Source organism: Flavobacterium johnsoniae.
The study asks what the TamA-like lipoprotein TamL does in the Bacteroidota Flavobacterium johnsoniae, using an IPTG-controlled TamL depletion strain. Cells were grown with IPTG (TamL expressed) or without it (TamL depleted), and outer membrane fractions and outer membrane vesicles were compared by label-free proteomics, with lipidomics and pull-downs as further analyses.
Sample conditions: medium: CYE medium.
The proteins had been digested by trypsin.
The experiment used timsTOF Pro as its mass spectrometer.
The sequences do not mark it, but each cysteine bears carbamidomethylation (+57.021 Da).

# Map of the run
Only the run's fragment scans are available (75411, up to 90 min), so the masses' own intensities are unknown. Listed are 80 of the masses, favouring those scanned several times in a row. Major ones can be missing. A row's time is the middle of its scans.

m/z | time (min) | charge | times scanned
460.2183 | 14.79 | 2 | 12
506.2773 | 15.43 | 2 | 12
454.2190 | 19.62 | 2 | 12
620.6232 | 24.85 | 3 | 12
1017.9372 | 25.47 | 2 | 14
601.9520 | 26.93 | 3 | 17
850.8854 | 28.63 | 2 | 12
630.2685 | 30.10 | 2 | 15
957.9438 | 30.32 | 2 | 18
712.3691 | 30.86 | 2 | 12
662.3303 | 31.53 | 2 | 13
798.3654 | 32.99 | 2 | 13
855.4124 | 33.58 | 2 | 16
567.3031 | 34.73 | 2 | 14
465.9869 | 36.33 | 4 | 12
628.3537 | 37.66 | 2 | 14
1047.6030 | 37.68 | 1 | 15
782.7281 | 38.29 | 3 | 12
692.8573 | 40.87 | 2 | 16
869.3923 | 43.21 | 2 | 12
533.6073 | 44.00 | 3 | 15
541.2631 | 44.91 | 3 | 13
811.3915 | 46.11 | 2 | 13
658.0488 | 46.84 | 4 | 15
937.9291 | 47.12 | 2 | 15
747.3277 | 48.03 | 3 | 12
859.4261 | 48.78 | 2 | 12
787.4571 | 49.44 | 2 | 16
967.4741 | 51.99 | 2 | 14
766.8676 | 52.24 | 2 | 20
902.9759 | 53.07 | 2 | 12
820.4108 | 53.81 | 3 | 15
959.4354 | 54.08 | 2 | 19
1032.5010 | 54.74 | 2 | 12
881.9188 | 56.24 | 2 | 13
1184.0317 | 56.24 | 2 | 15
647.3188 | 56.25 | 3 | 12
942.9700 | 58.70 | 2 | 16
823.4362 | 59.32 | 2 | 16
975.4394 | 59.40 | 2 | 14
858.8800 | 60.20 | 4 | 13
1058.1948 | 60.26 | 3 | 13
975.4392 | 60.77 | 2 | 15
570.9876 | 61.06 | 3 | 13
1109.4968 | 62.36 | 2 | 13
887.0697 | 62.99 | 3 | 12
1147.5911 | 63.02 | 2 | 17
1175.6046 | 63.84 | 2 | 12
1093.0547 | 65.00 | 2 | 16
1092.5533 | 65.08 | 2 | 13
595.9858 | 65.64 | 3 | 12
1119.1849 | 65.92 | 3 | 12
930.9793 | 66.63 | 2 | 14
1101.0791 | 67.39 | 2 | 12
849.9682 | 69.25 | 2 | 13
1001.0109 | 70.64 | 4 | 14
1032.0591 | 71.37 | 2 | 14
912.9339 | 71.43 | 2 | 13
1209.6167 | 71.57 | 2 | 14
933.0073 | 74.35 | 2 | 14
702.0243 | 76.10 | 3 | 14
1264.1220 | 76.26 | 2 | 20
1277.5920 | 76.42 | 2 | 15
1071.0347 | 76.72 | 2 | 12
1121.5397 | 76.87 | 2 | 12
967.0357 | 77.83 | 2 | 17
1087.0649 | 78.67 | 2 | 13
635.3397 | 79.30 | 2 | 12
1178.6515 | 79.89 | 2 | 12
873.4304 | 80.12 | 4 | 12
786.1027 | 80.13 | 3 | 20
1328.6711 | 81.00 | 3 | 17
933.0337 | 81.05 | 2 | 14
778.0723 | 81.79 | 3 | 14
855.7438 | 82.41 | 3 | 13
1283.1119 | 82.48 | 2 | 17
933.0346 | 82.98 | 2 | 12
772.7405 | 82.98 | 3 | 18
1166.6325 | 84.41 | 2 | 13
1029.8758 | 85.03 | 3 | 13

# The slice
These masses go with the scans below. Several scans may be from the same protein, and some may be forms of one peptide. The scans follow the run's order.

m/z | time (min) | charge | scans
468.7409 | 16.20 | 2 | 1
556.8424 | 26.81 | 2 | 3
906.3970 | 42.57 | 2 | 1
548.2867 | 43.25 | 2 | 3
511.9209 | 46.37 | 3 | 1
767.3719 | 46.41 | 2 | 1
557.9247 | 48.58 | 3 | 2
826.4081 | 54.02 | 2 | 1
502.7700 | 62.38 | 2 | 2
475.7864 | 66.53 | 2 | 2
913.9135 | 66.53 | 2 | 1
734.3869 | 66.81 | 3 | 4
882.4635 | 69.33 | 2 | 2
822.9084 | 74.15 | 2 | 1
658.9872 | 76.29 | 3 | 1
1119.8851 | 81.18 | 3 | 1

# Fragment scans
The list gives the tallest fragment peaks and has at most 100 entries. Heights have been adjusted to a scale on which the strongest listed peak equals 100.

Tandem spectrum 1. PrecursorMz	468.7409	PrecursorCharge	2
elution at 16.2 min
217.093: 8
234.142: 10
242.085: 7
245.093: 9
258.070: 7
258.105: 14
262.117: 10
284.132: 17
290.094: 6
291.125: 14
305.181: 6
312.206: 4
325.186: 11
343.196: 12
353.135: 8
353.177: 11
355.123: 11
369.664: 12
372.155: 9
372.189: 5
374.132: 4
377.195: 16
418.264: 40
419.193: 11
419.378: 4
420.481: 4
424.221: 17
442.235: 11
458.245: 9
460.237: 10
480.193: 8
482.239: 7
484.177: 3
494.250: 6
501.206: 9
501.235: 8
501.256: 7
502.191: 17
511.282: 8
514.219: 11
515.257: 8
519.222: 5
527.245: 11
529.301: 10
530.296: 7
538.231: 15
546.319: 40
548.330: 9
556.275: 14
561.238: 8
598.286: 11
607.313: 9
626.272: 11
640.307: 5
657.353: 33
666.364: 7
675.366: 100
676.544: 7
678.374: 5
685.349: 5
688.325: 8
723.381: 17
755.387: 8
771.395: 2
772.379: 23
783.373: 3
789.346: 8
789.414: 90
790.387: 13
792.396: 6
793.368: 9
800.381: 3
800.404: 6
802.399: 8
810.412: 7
Interpreted peaks: 234.142 is y2, 245.093 is b2-NH3, 258.105 is internal-EQ, 262.117 is b2, 305.181 is y3, 374.132 is b3-NH3, 418.264 is y4, 460.237 is parent-NH3++, 501.206 is b4-H2O, 502.191 is b4-NH3, 519.222 is b4, 529.301 is y5-NH3, 546.319 is y5, 657.353 is y6-H2O, 675.366 is y6, 771.395 is y7-H2O, 772.379 is y7-NH3, 789.414 is y7, 790.387 is b7
Best match: FNEQIASK
Conf.: confident, 99%

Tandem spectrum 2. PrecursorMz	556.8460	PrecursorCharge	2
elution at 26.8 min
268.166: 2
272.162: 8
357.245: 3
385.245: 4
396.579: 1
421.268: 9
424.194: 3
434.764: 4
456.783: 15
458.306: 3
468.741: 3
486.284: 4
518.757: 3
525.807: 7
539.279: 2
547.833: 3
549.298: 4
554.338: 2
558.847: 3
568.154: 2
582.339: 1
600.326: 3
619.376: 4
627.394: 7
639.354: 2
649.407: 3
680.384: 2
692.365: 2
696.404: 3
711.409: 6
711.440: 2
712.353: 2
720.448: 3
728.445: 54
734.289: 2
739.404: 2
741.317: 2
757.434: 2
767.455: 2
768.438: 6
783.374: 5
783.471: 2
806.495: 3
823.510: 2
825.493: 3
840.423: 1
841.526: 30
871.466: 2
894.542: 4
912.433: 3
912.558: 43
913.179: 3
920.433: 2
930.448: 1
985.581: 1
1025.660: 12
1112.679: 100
Interpreted peaks: 272.162 is b3, 357.245 is y3, 385.245 is b4, 421.268 is y7++, 456.783 is y8++, 486.284 is b5, 547.833 is parent-H2O++, 600.326 is b6, 627.394 is y5, 711.409 is y6-NH3, 728.445 is y6, 739.404 is b7-NH3, 823.510 is y7-H2O, 841.526 is y7, 894.542 is y8-H2O, 912.558 is y8, 1025.660 is y9, 1112.679 is parent
Best match: SLAITNRPIK
Conf.: confident, 99%

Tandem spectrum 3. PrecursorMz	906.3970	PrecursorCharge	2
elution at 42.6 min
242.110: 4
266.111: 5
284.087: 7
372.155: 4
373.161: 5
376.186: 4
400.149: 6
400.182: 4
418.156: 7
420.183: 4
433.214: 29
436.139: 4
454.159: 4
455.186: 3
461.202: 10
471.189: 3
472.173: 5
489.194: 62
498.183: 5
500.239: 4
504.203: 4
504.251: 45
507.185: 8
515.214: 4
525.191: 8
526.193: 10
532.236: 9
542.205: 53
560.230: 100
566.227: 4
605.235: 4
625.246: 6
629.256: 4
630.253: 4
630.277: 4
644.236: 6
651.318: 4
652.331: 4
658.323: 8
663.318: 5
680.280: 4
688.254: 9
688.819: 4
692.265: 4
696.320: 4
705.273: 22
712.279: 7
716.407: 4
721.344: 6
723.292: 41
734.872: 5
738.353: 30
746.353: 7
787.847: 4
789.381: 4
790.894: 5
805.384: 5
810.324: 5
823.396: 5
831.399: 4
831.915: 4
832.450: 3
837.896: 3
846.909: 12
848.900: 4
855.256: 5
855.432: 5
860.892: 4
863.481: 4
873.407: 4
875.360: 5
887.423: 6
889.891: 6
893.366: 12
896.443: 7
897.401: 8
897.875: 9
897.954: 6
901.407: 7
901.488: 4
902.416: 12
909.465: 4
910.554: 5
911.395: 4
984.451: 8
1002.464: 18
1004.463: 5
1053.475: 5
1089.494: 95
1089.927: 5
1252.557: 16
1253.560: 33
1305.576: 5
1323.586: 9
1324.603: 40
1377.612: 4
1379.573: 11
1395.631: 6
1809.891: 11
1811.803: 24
Interpreted peaks: 400.149 is b4-H2O, 418.156 is b4, 433.214 is y4, 489.194 is b5, 504.251 is y5, 515.214 is internal-YSTY, 532.236 is a6, 560.230 is b6, 651.318 is y6, 688.819 is y13-H2O++, 723.292 is b7, 738.353 is y7, 810.324 is b8, 893.366 is b9-H2O, 897.875 is parent-NH3++, 901.407 is y8, 984.451 is y9-H2O, 1002.464 is y9, 1089.494 is y10, 1252.557 is y11, 1305.576 is y12-H2O, 1323.586 is y12, 1377.612 is y13-NH3, 1379.573 is b13
Best match: DSTNAAYSTYSFAGSNR
Conf.: confident, 99%

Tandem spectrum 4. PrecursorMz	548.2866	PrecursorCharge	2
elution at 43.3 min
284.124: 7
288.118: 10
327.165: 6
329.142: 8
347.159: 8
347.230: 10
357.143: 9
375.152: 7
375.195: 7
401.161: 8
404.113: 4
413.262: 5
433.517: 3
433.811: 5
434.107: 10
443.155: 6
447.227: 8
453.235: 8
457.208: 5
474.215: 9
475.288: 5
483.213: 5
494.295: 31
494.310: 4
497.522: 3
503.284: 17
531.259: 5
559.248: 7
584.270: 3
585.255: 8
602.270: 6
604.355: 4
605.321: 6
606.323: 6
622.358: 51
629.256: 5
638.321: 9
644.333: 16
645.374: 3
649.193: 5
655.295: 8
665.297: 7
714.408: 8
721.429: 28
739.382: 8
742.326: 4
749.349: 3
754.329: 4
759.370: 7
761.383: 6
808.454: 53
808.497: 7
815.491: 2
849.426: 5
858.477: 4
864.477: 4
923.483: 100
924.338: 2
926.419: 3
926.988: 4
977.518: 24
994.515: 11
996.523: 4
Interpreted peaks: 288.118 is b3, 347.159 is a4, 347.230 is y3, 357.143 is b4-H2O, 375.152 is b4, 453.235 is y8-H2O++, 474.215 is b5, 494.295 is y4, 584.270 is b6-H2O, 585.255 is b6-NH3, 602.270 is b6, 604.355 is y5-H2O, 605.321 is y5-NH3, 622.358 is y5, 721.429 is y6, 749.349 is b7, 808.454 is y7, 923.483 is y8, 994.515 is y9
Best match: TADSVQFSIK
Conf.: confident, 99%

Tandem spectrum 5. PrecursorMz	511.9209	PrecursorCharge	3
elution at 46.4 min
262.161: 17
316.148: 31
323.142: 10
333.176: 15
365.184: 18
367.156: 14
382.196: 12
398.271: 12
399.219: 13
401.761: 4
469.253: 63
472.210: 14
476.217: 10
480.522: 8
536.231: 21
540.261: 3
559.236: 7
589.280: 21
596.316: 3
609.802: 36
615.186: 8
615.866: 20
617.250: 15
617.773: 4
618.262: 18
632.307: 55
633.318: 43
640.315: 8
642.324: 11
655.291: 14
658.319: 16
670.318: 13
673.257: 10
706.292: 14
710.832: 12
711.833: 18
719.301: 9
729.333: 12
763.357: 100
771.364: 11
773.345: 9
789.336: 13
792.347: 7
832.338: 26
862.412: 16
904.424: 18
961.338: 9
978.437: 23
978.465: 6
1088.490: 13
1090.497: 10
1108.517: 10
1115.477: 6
Interpreted peaks: 316.148 is b3, 469.253 is y4, 609.802 is y10++, 655.291 is b6-NH3, 710.832 is y12++, 763.357 is y6, 1088.490 is y9-NH3
Best match: LSDLQDVMYAHNK
Conf.: probable, 90%

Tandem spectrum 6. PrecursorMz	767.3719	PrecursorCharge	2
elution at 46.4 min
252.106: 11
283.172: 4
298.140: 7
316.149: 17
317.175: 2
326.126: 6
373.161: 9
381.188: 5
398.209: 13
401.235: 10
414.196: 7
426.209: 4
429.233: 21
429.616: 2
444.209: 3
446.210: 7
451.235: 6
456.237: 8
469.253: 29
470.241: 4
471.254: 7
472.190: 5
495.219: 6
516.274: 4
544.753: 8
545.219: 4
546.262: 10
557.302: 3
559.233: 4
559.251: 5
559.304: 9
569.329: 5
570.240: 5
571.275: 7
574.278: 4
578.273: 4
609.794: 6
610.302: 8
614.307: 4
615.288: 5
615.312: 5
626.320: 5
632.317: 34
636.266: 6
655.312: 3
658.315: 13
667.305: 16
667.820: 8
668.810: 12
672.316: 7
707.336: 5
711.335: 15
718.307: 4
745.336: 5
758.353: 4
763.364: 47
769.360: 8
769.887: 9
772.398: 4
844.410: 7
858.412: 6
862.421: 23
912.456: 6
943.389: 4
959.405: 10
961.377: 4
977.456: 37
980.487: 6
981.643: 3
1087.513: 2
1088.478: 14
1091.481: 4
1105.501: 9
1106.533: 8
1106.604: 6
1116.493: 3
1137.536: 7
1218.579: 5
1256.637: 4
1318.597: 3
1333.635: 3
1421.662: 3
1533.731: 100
Same neutral mass as scan 5, at another charge and at about the same time. Shared peaks include scan 5's b3, y4, y6 and y10++.
Interpreted peaks: 252.106 is internal-HN, 298.140 is b3-H2O, 316.149 is b3, 381.188 is y3-NH3, 398.209 is y3, 429.233 is b4, 444.209 is internal-SDLQ, 469.253 is y4, 544.753 is y9-NH3++, 557.302 is b5, 609.794 is y10++, 615.288 is y5-NH3, 632.317 is y5, 658.315 is y11-H2O++, 667.305 is y11++, 672.316 is b6, 758.353 is parent-H2O++, 763.364 is y6, 862.421 is y7, 977.456 is y8, 1087.513 is y9-H2O, 1088.478 is y9-NH3, 1105.501 is y9, 1218.579 is y10, 1333.635 is y11, 1533.731 is parent
Best match: LSDLQDVMYAHNK
Conf.: confident, 99%

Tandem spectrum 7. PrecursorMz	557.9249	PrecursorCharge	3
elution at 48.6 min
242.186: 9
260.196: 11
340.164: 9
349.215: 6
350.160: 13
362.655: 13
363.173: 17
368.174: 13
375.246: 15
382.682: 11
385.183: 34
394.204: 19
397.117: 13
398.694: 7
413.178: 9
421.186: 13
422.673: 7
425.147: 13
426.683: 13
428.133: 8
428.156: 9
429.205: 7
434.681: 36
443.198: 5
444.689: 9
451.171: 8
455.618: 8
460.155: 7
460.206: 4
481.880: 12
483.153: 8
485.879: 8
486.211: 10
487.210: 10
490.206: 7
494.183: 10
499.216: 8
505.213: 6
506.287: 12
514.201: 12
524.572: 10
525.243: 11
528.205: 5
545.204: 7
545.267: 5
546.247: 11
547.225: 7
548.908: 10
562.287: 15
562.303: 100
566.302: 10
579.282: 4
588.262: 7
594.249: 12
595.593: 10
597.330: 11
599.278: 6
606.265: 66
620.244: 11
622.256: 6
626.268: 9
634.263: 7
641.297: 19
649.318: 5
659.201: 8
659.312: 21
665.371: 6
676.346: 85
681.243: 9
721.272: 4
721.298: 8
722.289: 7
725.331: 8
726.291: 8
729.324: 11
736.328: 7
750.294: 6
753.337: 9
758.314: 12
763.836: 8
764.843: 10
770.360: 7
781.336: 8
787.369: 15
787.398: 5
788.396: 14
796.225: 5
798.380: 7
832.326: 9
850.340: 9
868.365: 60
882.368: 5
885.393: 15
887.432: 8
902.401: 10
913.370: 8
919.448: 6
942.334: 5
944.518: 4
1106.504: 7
Interpreted peaks: 242.186 is y2-H2O, 260.196 is y2, 368.174 is b3-H2O, 434.681 is b7++, 490.206 is b8-NH3++, 525.243 is y9-NH3++, 545.267 is y5-NH3, 547.225 is b9-NH3++, 562.303 is y5, 588.262 is b5-H2O, 606.265 is b5, 659.312 is y6-NH3, 676.346 is y6, 753.337 is b6, 787.369 is y7-NH3, 850.340 is b7-H2O, 868.365 is b7, 902.401 is y8-NH3, 919.448 is y8, 1106.504 is y10-NH3
Best match: FTHYGFDQNGMNLK
Conf.: probable, 90%

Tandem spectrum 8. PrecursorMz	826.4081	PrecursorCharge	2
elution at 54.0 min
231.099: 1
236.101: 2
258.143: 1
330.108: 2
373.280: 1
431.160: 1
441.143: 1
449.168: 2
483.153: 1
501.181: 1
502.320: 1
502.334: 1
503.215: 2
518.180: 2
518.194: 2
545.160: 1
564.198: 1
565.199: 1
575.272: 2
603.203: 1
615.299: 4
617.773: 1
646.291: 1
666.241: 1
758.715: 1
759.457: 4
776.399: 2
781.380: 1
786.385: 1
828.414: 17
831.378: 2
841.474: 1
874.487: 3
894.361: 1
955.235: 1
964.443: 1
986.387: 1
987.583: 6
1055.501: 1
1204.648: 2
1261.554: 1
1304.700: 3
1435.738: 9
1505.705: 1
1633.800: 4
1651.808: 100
Interpreted peaks: 330.108 is b3-H2O, 373.280 is y3, 431.160 is b4-H2O, 449.168 is b4, 502.320 is y4, 518.194 is b5-H2O, 759.457 is y6, 874.487 is y7, 987.583 is y8, 1304.700 is y11, 1435.738 is y12, 1505.705 is b13, 1651.808 is parent
Best match: TDMTSELDEKELLK
Conf.: confident, 99%

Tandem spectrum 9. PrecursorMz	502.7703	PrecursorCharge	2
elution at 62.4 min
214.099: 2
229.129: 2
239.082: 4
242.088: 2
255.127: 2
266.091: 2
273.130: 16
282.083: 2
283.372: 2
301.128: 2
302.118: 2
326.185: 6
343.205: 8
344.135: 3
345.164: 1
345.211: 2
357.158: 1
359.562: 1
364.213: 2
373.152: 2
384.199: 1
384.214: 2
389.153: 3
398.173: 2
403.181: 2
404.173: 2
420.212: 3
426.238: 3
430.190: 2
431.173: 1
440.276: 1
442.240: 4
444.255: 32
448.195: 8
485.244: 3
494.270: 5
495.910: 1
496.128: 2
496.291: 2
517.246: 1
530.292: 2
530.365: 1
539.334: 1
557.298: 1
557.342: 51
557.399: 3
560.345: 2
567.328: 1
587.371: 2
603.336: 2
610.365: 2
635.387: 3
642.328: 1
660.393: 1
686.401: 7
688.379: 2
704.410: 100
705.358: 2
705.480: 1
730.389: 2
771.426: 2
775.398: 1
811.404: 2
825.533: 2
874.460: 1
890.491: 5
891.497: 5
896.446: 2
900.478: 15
Interpreted peaks: 229.129 is y2-NH3, 273.130 is a2, 301.128 is b2, 326.185 is y3-NH3, 343.205 is y3, 426.238 is y4-H2O, 430.190 is b3-H2O, 431.173 is b3-NH3, 444.255 is y4, 448.195 is b3, 539.334 is y5-H2O, 557.342 is y5, 686.401 is y6-H2O, 704.410 is y6, 890.491 is y7, 891.497 is y7 M+1
Best match: NWFLTPAR
Conf.: confident, 99%

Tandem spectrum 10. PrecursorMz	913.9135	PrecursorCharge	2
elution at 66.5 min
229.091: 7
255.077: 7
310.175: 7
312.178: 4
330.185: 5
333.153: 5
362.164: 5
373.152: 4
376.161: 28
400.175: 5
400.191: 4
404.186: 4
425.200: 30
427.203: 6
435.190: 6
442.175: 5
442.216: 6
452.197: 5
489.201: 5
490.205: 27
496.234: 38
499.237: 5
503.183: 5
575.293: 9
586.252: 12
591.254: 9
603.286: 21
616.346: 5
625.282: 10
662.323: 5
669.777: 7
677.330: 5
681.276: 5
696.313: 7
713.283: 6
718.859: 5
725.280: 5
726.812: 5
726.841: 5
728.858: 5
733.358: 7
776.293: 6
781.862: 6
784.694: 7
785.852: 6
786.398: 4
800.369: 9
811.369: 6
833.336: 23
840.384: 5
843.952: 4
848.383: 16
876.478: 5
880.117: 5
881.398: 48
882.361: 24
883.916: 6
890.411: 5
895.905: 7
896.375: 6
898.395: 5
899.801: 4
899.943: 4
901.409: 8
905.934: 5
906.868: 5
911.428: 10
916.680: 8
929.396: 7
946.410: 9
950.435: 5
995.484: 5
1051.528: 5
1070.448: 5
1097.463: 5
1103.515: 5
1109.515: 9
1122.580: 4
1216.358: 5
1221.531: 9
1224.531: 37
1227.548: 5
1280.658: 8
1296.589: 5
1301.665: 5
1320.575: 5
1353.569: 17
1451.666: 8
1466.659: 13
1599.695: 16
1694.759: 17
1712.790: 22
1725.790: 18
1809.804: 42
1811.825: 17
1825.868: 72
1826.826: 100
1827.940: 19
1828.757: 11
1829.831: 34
Interpreted peaks: 229.091 is b2, 310.175 is y2, 376.161 is b3, 425.200 is y3, 490.205 is b4, 496.234 is y4, 575.293 is a5, 586.252 is b5-NH3, 603.286 is b5, 625.282 is y5, 696.313 is y6, 833.336 is b7, 848.383 is y15-NH3++, 881.398 is y8, 929.396 is b8-NH3, 946.410 is b8, 1109.515 is y10, 1224.531 is y11, 1320.575 is y12-NH3, 1451.666 is y13, 1694.759 is y15-H2O, 1712.790 is y15
Best match: NNFNLDDIANAEADYK
Conf.: confident, 99%

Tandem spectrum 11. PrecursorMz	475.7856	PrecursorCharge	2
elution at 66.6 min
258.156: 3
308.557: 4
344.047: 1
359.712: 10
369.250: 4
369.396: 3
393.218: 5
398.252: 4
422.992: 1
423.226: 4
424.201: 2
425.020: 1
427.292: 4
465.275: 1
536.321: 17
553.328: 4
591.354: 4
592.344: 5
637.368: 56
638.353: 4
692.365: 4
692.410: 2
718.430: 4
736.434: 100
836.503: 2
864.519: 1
Interpreted peaks: 258.156 is y2-H2O, 359.712 is y6-H2O++, 427.292 is internal-LVTL, 536.321 is y4, 637.368 is y5, 718.430 is y6-H2O, 736.434 is y6
Best match: TLVTLFTR
Conf.: probable, 90%

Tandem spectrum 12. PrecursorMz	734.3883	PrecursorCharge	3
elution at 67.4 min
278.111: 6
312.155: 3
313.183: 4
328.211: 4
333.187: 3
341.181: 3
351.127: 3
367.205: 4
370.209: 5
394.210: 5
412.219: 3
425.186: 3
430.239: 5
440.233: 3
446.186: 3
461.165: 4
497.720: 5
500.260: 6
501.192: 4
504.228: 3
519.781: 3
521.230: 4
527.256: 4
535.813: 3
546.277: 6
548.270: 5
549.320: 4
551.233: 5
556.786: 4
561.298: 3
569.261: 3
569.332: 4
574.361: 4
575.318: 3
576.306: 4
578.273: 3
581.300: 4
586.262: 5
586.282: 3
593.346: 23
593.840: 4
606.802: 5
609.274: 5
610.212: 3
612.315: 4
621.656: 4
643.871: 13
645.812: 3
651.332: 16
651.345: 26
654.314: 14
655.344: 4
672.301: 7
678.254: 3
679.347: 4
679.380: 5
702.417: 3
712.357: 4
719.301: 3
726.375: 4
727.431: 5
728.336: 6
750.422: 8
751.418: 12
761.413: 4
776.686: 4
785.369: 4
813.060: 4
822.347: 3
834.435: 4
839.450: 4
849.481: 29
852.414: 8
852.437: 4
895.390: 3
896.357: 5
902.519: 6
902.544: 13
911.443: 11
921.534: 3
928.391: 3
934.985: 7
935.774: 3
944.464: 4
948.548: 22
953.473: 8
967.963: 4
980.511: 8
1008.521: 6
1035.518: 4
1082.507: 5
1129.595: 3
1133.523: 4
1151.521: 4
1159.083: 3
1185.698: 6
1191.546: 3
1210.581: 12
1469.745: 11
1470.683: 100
Interpreted peaks: no ion series assigned
Best match: unassigned

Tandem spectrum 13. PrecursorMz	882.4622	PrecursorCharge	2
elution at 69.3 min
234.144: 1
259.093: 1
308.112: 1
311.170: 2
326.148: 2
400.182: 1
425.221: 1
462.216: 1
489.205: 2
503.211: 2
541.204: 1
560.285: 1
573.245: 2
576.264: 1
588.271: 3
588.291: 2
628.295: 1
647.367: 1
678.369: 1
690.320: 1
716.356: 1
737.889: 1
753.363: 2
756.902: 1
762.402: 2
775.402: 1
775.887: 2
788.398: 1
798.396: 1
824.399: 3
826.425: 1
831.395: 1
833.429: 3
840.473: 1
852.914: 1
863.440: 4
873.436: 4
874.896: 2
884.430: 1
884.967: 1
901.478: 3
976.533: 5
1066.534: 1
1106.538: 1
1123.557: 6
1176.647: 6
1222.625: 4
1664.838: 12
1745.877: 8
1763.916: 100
Interpreted peaks: 234.144 is y2, 311.170 is b3, 326.148 is internal-PNN, 425.221 is b4, 489.205 is internal-PNNY, 560.285 is a5, 588.271 is b5, 647.367 is y6, 762.402 is y7, 775.402 is y14-H2O++, 775.887 is y14-NH3++, 788.398 is b7, 824.399 is y15-NH3++, 863.440 is y8, 901.478 is b8, 976.533 is y9, 1176.647 is y11, 1664.838 is y15, 1763.916 is parent
Best match: VPNNYSIITDLNSVSK
Conf.: confident, 99%

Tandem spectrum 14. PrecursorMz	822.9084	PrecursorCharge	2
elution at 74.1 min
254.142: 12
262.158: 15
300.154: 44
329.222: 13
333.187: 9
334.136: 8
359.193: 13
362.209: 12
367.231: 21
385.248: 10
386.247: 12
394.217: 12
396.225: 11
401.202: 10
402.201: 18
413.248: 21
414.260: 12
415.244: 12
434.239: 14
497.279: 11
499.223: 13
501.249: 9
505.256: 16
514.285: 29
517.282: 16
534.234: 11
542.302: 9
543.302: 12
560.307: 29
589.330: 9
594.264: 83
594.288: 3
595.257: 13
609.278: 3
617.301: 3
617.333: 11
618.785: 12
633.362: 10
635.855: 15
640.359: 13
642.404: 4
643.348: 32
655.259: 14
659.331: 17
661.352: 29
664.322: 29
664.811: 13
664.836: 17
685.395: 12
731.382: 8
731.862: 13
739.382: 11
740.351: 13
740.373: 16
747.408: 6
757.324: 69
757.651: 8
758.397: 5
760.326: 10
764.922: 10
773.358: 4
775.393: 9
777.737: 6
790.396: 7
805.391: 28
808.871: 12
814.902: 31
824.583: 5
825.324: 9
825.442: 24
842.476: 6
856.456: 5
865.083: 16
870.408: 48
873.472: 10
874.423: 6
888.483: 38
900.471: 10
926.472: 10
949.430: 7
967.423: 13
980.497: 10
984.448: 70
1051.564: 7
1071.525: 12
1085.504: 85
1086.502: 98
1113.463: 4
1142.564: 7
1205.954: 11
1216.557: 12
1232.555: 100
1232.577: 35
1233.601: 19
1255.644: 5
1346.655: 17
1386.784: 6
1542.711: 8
Interpreted peaks: 300.154 is b3, 333.187 is y3, 362.209 is internal-LFT, 434.239 is y4, 542.302 is b5-H2O, 560.307 is b5, 594.264 is y5, 633.362 is a6, 643.348 is b6-H2O, 661.352 is b6, 664.322 is y11-H2O++, 664.811 is y11-NH3++, 757.324 is y6, 758.397 is y13++, 775.393 is b7, 870.408 is y7, 888.483 is b8, 967.423 is y8-NH3, 984.448 is y8, 1051.564 is b9, 1085.504 is y9, 1086.502 is y9 M+1, 1232.577 is y10
Best match: EGLLFTNLYCTGTR
Conf.: confident, 99%

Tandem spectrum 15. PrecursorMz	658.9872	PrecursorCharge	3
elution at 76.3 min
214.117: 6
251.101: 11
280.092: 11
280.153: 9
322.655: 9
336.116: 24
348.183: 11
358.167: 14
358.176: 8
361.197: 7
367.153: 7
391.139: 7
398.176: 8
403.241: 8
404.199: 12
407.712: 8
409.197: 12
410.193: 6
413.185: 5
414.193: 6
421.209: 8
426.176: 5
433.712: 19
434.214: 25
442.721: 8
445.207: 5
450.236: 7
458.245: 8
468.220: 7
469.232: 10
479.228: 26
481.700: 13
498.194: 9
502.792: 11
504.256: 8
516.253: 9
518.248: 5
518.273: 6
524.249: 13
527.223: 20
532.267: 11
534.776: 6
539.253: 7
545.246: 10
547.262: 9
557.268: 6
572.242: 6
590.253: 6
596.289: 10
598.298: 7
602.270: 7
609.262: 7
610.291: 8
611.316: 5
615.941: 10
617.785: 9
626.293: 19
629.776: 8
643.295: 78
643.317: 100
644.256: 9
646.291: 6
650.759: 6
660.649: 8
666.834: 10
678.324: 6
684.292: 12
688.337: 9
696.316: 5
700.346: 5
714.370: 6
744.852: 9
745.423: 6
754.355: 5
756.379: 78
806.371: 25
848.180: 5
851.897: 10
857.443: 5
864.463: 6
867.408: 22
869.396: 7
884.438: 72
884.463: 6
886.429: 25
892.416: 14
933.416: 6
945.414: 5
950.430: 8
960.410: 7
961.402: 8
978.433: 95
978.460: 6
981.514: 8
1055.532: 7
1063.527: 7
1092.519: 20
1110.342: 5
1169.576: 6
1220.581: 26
Interpreted peaks: 358.176 is b3, 409.197 is y3, 434.214 is y7-NH3++, 442.721 is y7++, 527.223 is b4-NH3, 610.291 is b10++, 626.293 is b5-NH3, 643.295 is y5, 643.317 is b5, 666.834 is b11++, 756.379 is y6, 867.408 is y7-NH3, 884.438 is y7, 960.410 is b8-H2O, 961.402 is b8-NH3, 978.433 is b8, 1169.576 is y10
Best match: KDNWVYDGIQIYAMMK
Conf.: confident, 99%

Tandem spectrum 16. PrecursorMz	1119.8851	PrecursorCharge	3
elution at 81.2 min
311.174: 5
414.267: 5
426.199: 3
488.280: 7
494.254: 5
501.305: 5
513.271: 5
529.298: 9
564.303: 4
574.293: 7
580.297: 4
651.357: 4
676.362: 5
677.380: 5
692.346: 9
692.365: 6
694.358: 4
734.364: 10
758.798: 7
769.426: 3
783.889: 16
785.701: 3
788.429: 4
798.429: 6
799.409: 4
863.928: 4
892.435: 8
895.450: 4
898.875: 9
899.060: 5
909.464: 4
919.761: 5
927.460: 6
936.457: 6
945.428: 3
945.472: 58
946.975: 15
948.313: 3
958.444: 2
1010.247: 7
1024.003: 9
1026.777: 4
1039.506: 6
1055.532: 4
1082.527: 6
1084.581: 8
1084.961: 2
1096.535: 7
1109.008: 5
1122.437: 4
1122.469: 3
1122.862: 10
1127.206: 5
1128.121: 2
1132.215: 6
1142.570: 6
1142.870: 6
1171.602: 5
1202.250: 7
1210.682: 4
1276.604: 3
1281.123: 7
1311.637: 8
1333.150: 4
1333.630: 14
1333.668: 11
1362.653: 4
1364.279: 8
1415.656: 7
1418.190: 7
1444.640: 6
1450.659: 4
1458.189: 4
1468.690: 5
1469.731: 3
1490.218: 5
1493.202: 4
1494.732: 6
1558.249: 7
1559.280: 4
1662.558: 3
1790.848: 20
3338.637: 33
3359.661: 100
Interpreted peaks: 311.174 is b4-H2O, 488.280 is y4, 501.305 is a6, 529.298 is b6, 651.357 is y5, 692.365 is b7, 734.364 is y12++, 783.889 is y13++, 798.429 is y6, 909.464 is y7-H2O, 927.460 is y7, 936.457 is b17-H2O++, 945.472 is b17++, 1055.532 is y8, 1142.570 is b21-H2O++, 1276.604 is y21++, 1311.637 is b12, 1333.150 is y22++, 1450.659 is y12-NH3, 1458.189 is y24++, 1558.249 is y26++, 1790.848 is b16
Best match: AGLSLSYLDDYLNHN(deam)IVPESVQEFYNLNK picked at isotope +1
Conf.: possible, 55%
Other contenders: AGLSLSYLDDYLN(deam)HNIVPESVQEFYNLNK picked at isotope +1 (unlikely, 35%)

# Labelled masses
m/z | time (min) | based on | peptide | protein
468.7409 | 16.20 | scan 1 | FNEQIASK | Aminopeptidase (A5FBB6)
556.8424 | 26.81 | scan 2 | SLAITNRPIK | Aminopeptidase (A5FBB6)
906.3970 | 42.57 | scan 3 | DSTNAAYSTYSFAGSNR | Aminopeptidase (A5FBB6)
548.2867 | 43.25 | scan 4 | TADSVQFSIK | Aminopeptidase (A5FBB6)
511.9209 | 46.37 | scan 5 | LSDLQDVMYAHNK | Polyphosphate:nucleotide phosphotransferase, PPK2 family (A0A1M5JMJ7)
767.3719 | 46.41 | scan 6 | LSDLQDVMYAHNK | Polyphosphate:nucleotide phosphotransferase, PPK2 family (A0A1M5JMJ7)
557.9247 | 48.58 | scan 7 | FTHYGFDQNGMNLK | Aminopeptidase (A5FBB6)
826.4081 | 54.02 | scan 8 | TDMTSELDEKELLK | 3-oxoacyl-[acyl-carrier protein] reductase (A0A1M6Q024)
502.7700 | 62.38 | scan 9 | NWFLTPAR | Aminopeptidase (A5FBB6)
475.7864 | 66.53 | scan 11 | TLVTLFTR | Aminopeptidase (A5FBB6)
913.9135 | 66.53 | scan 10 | NNFNLDDIANAEADYK | Aminopeptidase (A5FBB6)
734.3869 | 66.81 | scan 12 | unlabelled | -
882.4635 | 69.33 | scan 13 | VPNNYSIITDLNSVSK | Aminopeptidase (A5FBB6)
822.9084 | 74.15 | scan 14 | EGLLFTNLYCTGTR | Sulfatase (A5F9U6)
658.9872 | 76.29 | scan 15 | KDNWVYDGIQIYAMMK | Aminopeptidase (A5FBB6)
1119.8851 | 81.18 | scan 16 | AGLSLSYLDDYLNHN(deam)IVPESVQEFYNLNK picked at isotope +1 (uncertain) | Aminopeptidase (A5FBB6)

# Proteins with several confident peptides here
- Scans 1, 2, 3, 4, 7, 9, 10, 11, 13, 15 and 16: 11 peptides of Aminopeptidase (Fjoh_4511, A5FBB6). These scans cover residues 124-145, 155-170, 175-207, 321-336, 397-404, 407-435, 480-489, 555-564 and 905-912 of its 915 residues.